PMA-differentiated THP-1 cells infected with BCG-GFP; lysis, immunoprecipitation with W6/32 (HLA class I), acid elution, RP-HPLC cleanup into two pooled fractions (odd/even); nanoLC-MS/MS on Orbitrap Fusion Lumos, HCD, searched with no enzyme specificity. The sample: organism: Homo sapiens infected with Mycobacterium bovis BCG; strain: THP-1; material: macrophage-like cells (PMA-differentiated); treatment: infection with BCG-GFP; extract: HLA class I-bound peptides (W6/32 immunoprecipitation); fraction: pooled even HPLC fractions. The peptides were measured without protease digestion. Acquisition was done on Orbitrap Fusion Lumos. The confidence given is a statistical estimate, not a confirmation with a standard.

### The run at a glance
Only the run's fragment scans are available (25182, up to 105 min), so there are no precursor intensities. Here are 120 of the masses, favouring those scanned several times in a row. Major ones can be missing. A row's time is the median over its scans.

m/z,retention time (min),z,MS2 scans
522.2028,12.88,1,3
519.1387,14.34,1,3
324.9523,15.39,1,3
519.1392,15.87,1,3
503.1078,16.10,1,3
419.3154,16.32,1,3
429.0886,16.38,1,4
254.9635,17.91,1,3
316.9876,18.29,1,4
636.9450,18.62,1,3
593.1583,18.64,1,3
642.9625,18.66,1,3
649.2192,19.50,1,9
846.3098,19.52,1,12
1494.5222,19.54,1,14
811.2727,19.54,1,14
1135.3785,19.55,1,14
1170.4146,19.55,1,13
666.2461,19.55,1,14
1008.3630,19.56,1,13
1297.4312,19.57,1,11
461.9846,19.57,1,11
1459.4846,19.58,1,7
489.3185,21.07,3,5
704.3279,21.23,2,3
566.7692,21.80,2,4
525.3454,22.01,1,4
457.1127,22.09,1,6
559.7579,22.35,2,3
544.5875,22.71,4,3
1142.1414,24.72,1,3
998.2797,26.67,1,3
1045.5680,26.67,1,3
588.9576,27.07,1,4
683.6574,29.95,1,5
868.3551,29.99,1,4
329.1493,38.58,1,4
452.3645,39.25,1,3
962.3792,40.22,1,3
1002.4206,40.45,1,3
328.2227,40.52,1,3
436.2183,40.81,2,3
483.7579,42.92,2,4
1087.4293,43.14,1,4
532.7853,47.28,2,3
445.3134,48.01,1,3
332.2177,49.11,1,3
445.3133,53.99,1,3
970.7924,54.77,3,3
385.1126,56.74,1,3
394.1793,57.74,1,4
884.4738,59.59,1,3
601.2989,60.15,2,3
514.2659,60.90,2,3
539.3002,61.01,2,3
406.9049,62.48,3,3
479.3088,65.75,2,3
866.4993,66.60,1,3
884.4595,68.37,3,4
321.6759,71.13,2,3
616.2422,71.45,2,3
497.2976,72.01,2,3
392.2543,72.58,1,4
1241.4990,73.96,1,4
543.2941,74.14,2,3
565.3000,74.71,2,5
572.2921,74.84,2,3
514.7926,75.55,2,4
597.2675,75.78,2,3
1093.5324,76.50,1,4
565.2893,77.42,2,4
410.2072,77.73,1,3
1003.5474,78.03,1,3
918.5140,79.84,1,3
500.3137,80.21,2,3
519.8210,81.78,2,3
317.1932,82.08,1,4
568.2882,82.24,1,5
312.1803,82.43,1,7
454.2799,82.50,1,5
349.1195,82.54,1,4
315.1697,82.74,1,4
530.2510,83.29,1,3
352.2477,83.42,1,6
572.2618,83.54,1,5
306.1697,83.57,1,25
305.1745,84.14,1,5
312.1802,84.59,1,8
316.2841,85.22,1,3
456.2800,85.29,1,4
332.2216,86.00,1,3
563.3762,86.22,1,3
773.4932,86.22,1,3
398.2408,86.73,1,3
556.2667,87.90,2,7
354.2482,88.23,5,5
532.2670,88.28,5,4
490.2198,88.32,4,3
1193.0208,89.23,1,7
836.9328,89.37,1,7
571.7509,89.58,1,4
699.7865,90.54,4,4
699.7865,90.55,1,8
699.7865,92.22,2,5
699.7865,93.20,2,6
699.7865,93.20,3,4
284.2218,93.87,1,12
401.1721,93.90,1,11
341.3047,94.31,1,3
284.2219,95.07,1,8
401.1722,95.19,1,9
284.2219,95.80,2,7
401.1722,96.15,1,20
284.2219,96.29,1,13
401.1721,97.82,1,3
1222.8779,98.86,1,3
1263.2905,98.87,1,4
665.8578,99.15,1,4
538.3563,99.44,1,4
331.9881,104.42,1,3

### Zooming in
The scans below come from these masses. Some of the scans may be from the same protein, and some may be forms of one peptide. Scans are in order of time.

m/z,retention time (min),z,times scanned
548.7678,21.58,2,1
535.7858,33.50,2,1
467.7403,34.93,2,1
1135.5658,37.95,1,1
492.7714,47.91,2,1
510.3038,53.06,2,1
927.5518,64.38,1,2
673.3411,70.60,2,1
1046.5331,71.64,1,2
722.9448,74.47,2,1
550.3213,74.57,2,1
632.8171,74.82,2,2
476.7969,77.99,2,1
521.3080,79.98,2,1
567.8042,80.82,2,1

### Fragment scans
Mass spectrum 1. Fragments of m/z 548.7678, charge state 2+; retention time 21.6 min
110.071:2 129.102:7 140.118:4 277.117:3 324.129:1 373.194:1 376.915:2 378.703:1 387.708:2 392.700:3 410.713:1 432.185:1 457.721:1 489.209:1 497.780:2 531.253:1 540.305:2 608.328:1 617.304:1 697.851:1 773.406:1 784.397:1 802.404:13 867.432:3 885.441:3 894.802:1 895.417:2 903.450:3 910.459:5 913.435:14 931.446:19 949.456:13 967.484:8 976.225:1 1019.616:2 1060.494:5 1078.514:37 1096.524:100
Fragment ions: 110.071 is imm H | 277.117 is y2-H2O | 324.129 is b3 | 392.700 is b7-H2O++ | 432.185 is y3 | 489.209 is y4 | 608.328 is b5 | 617.304 is y5 | 773.406 is y6 | 784.397 is b7-H2O | 802.404 is b7 | 903.450 is a8 | 910.459 is y7 | 913.435 is b8-H2O | 931.446 is b8 | 967.484 is y8 | 1096.524 is precursor
Best hit: EGHRKGHEF
Match confidence: secure, 99%

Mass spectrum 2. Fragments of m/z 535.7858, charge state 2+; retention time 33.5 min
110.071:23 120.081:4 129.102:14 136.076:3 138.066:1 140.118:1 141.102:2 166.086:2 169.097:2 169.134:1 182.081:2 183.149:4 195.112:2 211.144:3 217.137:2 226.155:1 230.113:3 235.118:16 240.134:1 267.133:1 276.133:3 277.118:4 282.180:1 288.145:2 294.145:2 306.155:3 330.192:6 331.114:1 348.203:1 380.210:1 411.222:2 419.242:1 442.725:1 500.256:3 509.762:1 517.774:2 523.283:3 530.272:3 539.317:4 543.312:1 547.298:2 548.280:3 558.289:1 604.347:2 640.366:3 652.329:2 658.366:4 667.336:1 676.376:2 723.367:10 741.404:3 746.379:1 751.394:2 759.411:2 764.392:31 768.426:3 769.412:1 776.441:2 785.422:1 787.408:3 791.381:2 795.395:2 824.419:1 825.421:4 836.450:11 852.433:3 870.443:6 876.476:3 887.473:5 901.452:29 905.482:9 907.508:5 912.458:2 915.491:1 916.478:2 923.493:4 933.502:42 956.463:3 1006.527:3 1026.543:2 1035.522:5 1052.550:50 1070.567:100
Fragment ions: 110.071 is imm H | 120.081 is imm F | 166.086 is y1 | 235.118 is b2 | 276.133 is y2-H2O | 277.118 is y2-NH3 | 282.180 is int PLA | 294.145 is y2 | 330.192 is b3-H2O | 348.203 is b3 | 380.210 is b7-H2O++ | 411.222 is int PLAE | 419.242 is b4 | 523.283 is y4 | 530.272 is b5-H2O | 539.317 is int PLAEK | 548.280 is b5 | 640.366 is int PLAEKT | 652.329 is y5 | 658.366 is b6-H2O | 676.376 is b6 | 723.367 is y6 | 759.411 is b7-H2O | 836.450 is y7 | 887.473 is b8-H2O | 905.482 is b8 | 915.491 is y8-H2O | 916.478 is y8-NH3 | 933.502 is y8 | 1070.567 is precursor
Best hit: HPLAEKTQF
Match confidence: secure, 99%

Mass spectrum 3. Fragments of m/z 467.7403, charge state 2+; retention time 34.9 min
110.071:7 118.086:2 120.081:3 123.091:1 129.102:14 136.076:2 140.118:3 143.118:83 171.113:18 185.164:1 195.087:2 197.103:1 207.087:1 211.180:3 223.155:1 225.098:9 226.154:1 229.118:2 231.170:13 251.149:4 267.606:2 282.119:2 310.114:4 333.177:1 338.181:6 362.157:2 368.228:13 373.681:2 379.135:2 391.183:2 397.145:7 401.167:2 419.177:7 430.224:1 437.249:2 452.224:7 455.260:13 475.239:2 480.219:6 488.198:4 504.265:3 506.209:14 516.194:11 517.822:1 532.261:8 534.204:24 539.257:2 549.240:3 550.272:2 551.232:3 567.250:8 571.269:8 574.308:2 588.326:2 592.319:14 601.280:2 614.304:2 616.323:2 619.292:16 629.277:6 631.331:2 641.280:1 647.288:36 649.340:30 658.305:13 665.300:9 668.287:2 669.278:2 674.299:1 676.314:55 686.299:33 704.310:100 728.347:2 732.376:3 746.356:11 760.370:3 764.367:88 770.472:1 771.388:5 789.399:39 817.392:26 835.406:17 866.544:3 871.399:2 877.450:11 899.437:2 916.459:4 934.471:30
Fragment ions: 110.071 is imm H | 118.086 is y1 | 143.118 is a2 | 171.113 is b2 | 195.087 is int GH | 197.103 is int HS-CO | 207.087 is int HS-H2O | 223.155 is int HL-CO | 225.098 is int HS | 229.118 is int LD | 231.170 is y2 | 251.149 is int HL | 282.119 is int GHS | 310.114 is int DGH | 338.181 is int SHL | 362.157 is int HSH | 368.228 is y3 | 373.681 is y7-H2O++ | 397.145 is int DGHS | 419.177 is int GHSH | 430.224 is y8-H2O++ | 437.249 is y4-H2O | 452.224 is a5 | 455.260 is y4 | 475.239 is int HSHL | 480.219 is b5 | 539.257 is a6 | 549.240 is b6-H2O | 567.250 is b6 | 574.308 is y5-H2O | 592.319 is y5 | 631.331 is y6-H2O | 649.340 is y6 | 676.314 is a7 | 686.299 is b7-H2O | 704.310 is b7 | 746.356 is y7-H2O | 764.367 is y7 | 789.399 is a8 | 817.392 is b8 | 877.450 is y8 | 934.471 is precursor
Best hit: GLDGHSHLV
Match confidence: secure, 99%

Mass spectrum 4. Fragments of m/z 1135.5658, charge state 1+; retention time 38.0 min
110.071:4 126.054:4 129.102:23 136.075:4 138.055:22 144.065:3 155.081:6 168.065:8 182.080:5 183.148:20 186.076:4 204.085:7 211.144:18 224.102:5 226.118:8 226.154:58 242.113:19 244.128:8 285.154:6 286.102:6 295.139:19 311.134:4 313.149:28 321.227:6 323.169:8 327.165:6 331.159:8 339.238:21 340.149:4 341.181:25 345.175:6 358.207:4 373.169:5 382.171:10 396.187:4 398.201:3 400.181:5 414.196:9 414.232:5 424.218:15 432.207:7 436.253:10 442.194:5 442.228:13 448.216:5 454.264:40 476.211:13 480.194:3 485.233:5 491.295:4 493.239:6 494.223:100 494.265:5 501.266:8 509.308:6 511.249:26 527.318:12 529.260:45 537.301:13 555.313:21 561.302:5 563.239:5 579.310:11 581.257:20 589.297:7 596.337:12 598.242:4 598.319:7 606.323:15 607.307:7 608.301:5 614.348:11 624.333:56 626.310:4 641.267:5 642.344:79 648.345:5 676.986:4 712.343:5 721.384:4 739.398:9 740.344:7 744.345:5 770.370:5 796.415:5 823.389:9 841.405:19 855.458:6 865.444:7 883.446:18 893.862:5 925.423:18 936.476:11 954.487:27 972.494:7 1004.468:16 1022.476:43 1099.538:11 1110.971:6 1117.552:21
Fragment ions: 136.075 is imm Y | 155.081 is int PG | 182.080 is y1 | 183.148 is a2 | 211.144 is b2 | 224.102 is int SPG-H2O | 226.154 is int PK | 242.113 is int SPG | 244.128 is int KD | 313.149 is int PGSA | 327.165 is int KDT-H2O | 339.238 is b3 | 340.149 is y3 | 341.181 is int PKD | 345.175 is int KDT | 432.207 is int KDTS | 442.228 is int PKDT | 454.264 is b4 | 476.211 is y5-H2O | 494.223 is y5 | 527.318 is a5 | 529.260 is int PKDTS | 537.301 is b5-H2O | 555.313 is b5 | 563.239 is y6-H2O | 581.257 is y6 | 614.348 is a6 | 624.333 is b6-H2O | 626.310 is int PKDTSP | 642.344 is b6 | 721.384 is b7-H2O | 739.398 is b7 | 796.415 is b8 | 855.458 is a9 | 865.444 is b9-H2O | 883.446 is b9 | 925.423 is y9 | 936.476 is b10-H2O | 954.487 is b10 | 1004.468 is y10-H2O | 1022.476 is y10 | 1117.552 is precursor-H2O
Best hit: LPKDTSPGSAY
Match confidence: secure, 99%

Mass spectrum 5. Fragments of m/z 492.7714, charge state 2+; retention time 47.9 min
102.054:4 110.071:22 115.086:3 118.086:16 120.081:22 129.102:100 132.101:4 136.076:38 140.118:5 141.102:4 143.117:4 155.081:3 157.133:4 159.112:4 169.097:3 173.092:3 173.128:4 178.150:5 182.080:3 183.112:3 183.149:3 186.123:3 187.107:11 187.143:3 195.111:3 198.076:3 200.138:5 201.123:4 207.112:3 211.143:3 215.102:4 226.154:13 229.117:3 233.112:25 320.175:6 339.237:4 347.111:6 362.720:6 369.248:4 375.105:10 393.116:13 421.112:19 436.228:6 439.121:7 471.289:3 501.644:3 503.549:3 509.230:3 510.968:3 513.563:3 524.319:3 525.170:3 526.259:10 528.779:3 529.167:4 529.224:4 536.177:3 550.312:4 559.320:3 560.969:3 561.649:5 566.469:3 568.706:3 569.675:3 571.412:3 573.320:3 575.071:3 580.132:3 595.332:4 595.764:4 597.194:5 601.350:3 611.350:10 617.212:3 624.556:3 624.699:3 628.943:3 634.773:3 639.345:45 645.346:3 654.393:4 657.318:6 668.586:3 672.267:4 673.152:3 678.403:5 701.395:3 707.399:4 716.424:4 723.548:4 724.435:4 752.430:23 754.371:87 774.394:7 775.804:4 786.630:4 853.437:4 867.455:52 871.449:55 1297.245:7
Fragment ions: 118.086 is y1 | 183.149 is a2 | 211.143 is b2 | 215.102 is y2-H2O | 233.112 is y2 | 320.175 is b6++ | 339.237 is b3 | 436.228 is y8++ | 524.319 is b5 | 526.259 is int PKAND | 611.350 is a6 | 639.345 is b6 | 724.435 is a7 | 752.430 is b7 | 774.394 is y7 | 853.437 is y8-H2O | 867.455 is b8 | 871.449 is y8
Best hit: IPKANDLDV
Match confidence: secure, 99%

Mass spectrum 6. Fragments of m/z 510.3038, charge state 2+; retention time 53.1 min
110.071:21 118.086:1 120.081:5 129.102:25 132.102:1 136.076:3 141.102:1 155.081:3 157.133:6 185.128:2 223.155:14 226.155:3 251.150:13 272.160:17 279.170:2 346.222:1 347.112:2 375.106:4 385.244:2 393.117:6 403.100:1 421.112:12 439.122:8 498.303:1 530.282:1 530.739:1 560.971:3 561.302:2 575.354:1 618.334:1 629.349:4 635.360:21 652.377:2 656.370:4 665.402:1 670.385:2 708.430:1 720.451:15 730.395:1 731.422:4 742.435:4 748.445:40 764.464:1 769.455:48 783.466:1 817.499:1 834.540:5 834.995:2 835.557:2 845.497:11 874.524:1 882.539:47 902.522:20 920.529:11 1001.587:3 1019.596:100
Fragment ions: 110.071 is imm H | 118.086 is y1 | 155.081 is int PG | 223.155 is a2 | 251.150 is b2 | 272.160 is y3 | 346.222 is b3-H2O | 385.244 is y4 | 498.303 is int LLRD | 618.334 is b5-NH3 | 635.360 is b5 | 656.370 is y6 | 720.451 is a6 | 731.422 is b6-NH3 | 748.445 is b6 | 769.455 is y7 | 817.499 is a7 | 845.497 is b7 | 874.524 is a8 | 882.539 is y8 | 902.522 is b8 | 1019.596 is precursor
Best hit: HLLRDLPGV
Match confidence: secure, 99%

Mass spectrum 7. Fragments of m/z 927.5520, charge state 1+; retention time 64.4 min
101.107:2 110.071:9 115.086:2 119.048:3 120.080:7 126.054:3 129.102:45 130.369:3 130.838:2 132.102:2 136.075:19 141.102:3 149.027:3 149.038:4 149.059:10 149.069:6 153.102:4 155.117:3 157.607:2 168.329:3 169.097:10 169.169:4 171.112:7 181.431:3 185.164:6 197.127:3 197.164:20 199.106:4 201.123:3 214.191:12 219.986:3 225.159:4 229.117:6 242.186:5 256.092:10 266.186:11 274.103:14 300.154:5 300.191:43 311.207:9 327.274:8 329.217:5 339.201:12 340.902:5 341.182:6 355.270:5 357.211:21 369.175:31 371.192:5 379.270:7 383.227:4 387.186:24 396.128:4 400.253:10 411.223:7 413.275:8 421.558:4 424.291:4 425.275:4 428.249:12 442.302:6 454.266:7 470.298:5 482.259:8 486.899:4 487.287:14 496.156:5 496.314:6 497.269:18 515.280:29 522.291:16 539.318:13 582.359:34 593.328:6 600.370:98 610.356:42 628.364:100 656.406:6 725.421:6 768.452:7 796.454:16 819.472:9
Fragment ions: 101.107 is a1 | 132.102 is y1 | 214.191 is a2 | 242.186 is b2 | 256.092 is int SEG-H2O | 274.103 is int SEG | 300.154 is int EGL | 300.191 is y3 | 329.217 is b3 | 339.201 is int GLPA | 387.186 is int ISEG | 413.275 is y4 | 470.298 is y5 | 487.287 is a5 | 497.269 is b5-H2O | 515.280 is b5 | 600.370 is a6 | 610.356 is b6-H2O | 628.364 is b6 | 725.421 is b7 | 796.454 is b8
Best hit: KISEGLPAL
Match confidence: probable, 85%
Could also be: LKADSIPAL [outside chance, 15%]

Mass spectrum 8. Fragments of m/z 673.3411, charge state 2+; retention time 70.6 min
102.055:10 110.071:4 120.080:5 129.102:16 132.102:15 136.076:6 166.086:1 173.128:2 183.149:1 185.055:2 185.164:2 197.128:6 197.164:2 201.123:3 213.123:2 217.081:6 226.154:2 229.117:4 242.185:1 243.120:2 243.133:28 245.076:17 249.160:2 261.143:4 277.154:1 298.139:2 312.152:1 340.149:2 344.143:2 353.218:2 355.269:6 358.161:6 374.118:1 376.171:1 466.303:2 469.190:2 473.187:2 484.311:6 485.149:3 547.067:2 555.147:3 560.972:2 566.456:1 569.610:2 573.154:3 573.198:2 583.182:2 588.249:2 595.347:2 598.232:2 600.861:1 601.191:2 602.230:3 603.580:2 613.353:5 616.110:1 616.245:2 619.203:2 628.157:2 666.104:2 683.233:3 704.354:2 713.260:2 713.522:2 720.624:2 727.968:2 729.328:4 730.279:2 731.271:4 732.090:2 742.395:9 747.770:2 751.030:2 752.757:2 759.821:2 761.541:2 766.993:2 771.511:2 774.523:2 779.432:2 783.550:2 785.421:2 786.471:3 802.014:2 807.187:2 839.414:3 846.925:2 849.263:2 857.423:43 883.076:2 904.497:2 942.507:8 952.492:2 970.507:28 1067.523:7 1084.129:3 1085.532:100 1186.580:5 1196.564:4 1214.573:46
Fragment ions: 102.055 is imm E | 132.102 is y1 | 201.123 is int DL-CO | 217.081 is int ED-CO | 229.117 is int DL | 242.185 is b2 | 243.133 is y2-H2O | 245.076 is int ED | 261.143 is y2 | 344.143 is int DLD | 355.269 is b3 | 358.161 is y3-H2O | 374.118 is int EED | 376.171 is y3 | 466.303 is b4-H2O | 473.187 is int EDLD | 484.311 is b4 | 595.347 is b5-H2O | 613.353 is b5 | 742.395 is b6 | 839.414 is b7-H2O | 857.423 is b7 | 942.507 is a8 | 952.492 is b8-H2O | 970.507 is b8 | 1067.523 is b9-H2O | 1085.532 is b9 | 1186.580 is a10 | 1196.564 is b10-H2O | 1214.573 is b10
Best hit: KLLEEEDLDEL
Match confidence: secure, 99%

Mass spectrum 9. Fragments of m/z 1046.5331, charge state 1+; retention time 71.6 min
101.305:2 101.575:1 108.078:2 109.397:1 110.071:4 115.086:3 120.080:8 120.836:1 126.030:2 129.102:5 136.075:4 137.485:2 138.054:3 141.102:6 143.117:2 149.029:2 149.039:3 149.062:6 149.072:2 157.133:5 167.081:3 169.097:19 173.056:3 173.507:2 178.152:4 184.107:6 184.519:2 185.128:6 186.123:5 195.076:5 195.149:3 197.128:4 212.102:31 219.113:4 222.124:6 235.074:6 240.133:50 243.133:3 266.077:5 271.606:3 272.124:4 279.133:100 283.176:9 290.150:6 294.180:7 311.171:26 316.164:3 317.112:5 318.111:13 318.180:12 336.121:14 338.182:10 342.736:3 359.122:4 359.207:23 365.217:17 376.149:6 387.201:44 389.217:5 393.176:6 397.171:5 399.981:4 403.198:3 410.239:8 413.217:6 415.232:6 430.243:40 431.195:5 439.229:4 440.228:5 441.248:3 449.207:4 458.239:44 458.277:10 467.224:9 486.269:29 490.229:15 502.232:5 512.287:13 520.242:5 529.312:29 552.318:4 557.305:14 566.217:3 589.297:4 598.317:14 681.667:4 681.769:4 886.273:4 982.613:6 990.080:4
Fragment ions: 120.080 is imm F | 136.075 is imm Y | 141.102 is a2 | 169.097 is b2 | 240.133 is b3 | 279.133 is y2 | 283.176 is a4 | 290.150 is int AAF | 311.171 is b4 | 318.180 is int AFV | 387.201 is int PAAF | 389.217 is int AAFV | 393.176 is y3 | 415.232 is int AFVP | 430.243 is a5 | 440.228 is b5-H2O | 458.239 is b5 | 486.269 is int PAAFV | 490.229 is y4 | 529.312 is a6 | 557.305 is b6 | 589.297 is y5
Best hit: APAAFVPNPY
Match confidence: secure, 99%

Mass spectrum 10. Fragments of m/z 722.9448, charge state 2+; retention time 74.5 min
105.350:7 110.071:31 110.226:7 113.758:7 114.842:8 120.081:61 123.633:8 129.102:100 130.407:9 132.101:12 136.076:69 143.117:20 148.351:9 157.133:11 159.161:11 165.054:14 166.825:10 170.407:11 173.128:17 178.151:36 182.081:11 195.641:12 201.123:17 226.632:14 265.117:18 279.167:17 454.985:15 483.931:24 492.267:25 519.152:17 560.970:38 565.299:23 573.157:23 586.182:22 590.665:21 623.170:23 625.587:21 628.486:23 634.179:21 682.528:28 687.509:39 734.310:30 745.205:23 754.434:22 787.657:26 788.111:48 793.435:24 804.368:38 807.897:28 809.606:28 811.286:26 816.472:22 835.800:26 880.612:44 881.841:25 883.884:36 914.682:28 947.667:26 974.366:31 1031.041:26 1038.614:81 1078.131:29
Fragment ions: nothing assigned
Best hit: no reliable match

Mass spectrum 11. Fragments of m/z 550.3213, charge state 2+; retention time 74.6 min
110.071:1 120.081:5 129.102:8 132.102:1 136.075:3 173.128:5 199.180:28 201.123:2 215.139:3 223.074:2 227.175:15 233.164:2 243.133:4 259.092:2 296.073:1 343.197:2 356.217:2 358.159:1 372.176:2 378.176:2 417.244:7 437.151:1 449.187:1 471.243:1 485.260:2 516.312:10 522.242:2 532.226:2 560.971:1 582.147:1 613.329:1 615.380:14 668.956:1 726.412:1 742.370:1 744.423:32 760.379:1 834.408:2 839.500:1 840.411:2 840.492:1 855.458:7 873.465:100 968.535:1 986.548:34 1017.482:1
Fragment ions: 132.102 is y1 | 199.180 is a2 | 227.175 is b2 | 243.133 is y2-H2O | 259.092 is int EE | 356.217 is b3 | 358.159 is int EEV | 372.176 is int LEE | 417.244 is y3 | 471.243 is int LEEV | 485.260 is b4 | 516.312 is y4 | 615.380 is y5 | 726.412 is y6-H2O | 744.423 is y6 | 839.500 is b7 | 855.458 is y7-H2O | 873.465 is y7 | 968.535 is b8 | 986.548 is y8
Best hit: ILEEVVREL
Match confidence: secure, 99%

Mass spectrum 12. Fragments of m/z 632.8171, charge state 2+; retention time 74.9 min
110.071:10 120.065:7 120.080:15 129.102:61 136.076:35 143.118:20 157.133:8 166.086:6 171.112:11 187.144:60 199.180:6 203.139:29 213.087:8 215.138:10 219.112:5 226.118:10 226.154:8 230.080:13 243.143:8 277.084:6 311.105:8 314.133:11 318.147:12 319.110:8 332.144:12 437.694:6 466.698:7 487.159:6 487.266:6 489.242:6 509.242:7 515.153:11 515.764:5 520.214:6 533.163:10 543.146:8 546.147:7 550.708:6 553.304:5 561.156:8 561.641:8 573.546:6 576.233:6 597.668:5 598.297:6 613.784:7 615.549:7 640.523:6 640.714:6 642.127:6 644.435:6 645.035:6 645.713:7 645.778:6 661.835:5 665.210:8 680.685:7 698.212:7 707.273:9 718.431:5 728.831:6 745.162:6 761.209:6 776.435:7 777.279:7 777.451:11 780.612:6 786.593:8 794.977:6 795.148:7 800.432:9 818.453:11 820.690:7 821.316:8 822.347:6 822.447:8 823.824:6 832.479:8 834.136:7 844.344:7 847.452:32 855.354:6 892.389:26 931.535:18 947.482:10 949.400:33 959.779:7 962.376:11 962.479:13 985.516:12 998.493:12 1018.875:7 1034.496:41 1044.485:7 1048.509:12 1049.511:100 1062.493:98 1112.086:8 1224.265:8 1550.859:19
Fragment ions: 143.118 is a2 | 171.112 is b2 | 203.139 is y2 | 318.147 is b3 | 466.698 is b8-NH3++ | 487.266 is int MNKL | 576.233 is b5 | 707.273 is b6 | 800.432 is y7-H2O | 821.316 is b7 | 947.482 is y8 | 949.400 is b8 | 998.493 is b9-CH4SO | 1034.496 is a9 | 1044.485 is b9-H2O | 1062.493 is b9
Best hit: GLM[Oxidation]EEMNKLLA
Match confidence: secure, 99%

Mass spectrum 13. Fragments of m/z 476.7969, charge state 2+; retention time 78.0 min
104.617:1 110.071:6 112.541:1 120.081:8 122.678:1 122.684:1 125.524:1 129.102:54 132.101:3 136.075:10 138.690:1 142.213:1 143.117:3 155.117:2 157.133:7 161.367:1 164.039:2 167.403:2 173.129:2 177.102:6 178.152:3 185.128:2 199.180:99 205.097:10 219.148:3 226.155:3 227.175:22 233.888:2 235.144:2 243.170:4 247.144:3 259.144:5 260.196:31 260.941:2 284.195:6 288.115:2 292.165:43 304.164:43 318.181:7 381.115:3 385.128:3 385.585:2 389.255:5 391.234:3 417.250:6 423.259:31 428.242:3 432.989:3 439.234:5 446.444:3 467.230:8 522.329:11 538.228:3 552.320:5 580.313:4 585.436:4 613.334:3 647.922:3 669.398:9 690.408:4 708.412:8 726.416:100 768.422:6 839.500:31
Fragment ions: 120.081 is imm F | 132.101 is y1 | 136.075 is imm Y | 177.102 is int GF-CO | 199.180 is a2 | 205.097 is int GF | 219.148 is int FV-CO | 227.175 is b2 | 243.170 is y2-NH3 | 247.144 is int FV | 260.196 is y2 | 284.195 is b3 | 292.165 is int YK | 304.164 is int GFV | 318.181 is int LGF | 391.234 is int VYK | 417.250 is int LGFV | 423.259 is y3 | 467.230 is int GFVY | 522.329 is y4 | 669.398 is y5 | 726.416 is y6 | 839.500 is y7
Best hit: LLGFVYKL
Match confidence: secure, 99%

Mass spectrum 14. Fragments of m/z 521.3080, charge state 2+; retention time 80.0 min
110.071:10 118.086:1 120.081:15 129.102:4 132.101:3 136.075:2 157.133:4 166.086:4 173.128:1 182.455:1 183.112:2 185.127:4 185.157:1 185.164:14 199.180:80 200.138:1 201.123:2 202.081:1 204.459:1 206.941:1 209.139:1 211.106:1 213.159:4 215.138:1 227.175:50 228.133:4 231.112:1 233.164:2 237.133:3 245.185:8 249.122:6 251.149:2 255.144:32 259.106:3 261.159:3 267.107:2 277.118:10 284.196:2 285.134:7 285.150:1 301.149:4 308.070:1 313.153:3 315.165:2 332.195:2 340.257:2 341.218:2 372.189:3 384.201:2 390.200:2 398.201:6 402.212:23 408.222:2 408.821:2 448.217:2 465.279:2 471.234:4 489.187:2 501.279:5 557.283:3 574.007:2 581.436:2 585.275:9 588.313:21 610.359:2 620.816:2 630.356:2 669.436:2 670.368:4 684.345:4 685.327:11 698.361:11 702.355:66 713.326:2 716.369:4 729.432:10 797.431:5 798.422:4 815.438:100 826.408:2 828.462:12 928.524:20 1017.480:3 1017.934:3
Fragment ions: 110.071 is imm H | 118.086 is y1 | 120.081 is imm F | 199.180 is a2 | 200.138 is int IN-CO | 202.081 is int NS | 227.175 is b2 | 228.133 is int IN | 237.133 is y2-H2O | 255.144 is y2 | 285.134 is int FH | 301.149 is int NSV | 315.165 is int INS | 340.257 is b3 | 341.218 is int LIN | 384.201 is y3-H2O | 402.212 is y3 | 408.222 is y7++ | 448.217 is int NSVF | 471.234 is int SVFH | 501.279 is y4 | 588.313 is y5 | 684.345 is y6-H2O | 685.327 is y6-NH3 | 702.355 is y6 | 797.431 is y7-H2O | 815.438 is y7 | 928.524 is y8
Best hit: LLINSVFHV
Match confidence: secure, 99%

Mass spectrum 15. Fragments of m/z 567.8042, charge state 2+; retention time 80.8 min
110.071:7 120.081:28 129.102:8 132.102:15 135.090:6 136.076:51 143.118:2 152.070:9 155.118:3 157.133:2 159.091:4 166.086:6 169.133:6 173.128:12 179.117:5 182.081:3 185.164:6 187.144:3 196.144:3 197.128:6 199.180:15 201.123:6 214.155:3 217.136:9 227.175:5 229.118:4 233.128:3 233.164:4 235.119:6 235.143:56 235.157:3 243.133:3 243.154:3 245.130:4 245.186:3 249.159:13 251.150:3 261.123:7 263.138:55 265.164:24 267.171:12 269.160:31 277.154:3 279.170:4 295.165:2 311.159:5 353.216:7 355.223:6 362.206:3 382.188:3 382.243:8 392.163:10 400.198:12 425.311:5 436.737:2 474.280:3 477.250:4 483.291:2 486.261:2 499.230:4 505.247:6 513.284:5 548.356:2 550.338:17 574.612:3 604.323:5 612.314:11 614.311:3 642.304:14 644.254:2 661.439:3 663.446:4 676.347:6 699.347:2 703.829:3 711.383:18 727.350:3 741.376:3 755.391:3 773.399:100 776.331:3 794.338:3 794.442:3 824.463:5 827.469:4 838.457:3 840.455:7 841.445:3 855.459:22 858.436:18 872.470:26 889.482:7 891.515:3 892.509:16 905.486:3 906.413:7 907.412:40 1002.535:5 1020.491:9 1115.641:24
Fragment ions: 110.071 is imm H | 132.102 is y1 | 136.076 is imm Y | 235.143 is a2 | 245.130 is b2-H2O | 251.150 is y2-H2O | 263.138 is b2 | 269.160 is y2 | 362.206 is b3 | 382.188 is int MIH | 382.243 is y3 | 392.163 is int PYM | 436.737 is y7++ | 505.247 is int PYMI | 513.284 is y4 | 642.304 is int PYMIH | 676.347 is y5 | 773.399 is y6 | 872.470 is y7
Best hit: YVVPYMIHL
Match confidence: secure, 99%

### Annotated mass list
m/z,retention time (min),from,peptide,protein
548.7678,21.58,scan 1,EGHRKGHEF,SASH1
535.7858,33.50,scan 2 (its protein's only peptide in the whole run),HPLAEKTQF,SCAPER (rests on one peptide)
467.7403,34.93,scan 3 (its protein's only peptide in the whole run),GLDGHSHLV,SEMA4A (rests on one peptide)
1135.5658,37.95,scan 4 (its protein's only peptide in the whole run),LPKDTSPGSAY,PSMD1 (rests on one peptide)
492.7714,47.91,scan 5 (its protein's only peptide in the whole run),IPKANDLDV,TFEB (rests on one peptide)
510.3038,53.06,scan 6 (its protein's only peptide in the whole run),HLLRDLPGV,IGHMBP2 (rests on one peptide)
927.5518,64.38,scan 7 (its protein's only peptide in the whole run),KISEGLPAL,C9 (rests on one peptide)
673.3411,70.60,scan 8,KLLEEEDLDEL,SASH1
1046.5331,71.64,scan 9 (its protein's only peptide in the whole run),APAAFVPNPY,PUM2 (or a close relative) (rests on one peptide)
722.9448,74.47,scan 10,unknown,-
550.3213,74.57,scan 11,ILEEVVREL,EVL
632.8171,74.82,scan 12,GLM[Oxidation]EEMNKLLA,EVL
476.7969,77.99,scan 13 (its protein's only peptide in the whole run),LLGFVYKL,IFIT1 (rests on one peptide)
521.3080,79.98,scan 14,LLINSVFHV,GRAMD1A
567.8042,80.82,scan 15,YVVPYMIHL,PDS5A

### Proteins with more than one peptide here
- Scans 1 and 8: 2 peptides of SAM and SH3 domain-containing protein 1 (SASH1, O94885, Homo sapiens). These scans cover residues 666-676 and 949-957 of its 1247 residues.
- Scans 11 and 12: 2 peptides of Ena/VASP-like protein (EVL, Q9UI08, Homo sapiens). These scans cover residues 266-276 and 387-395 of its 416 residues.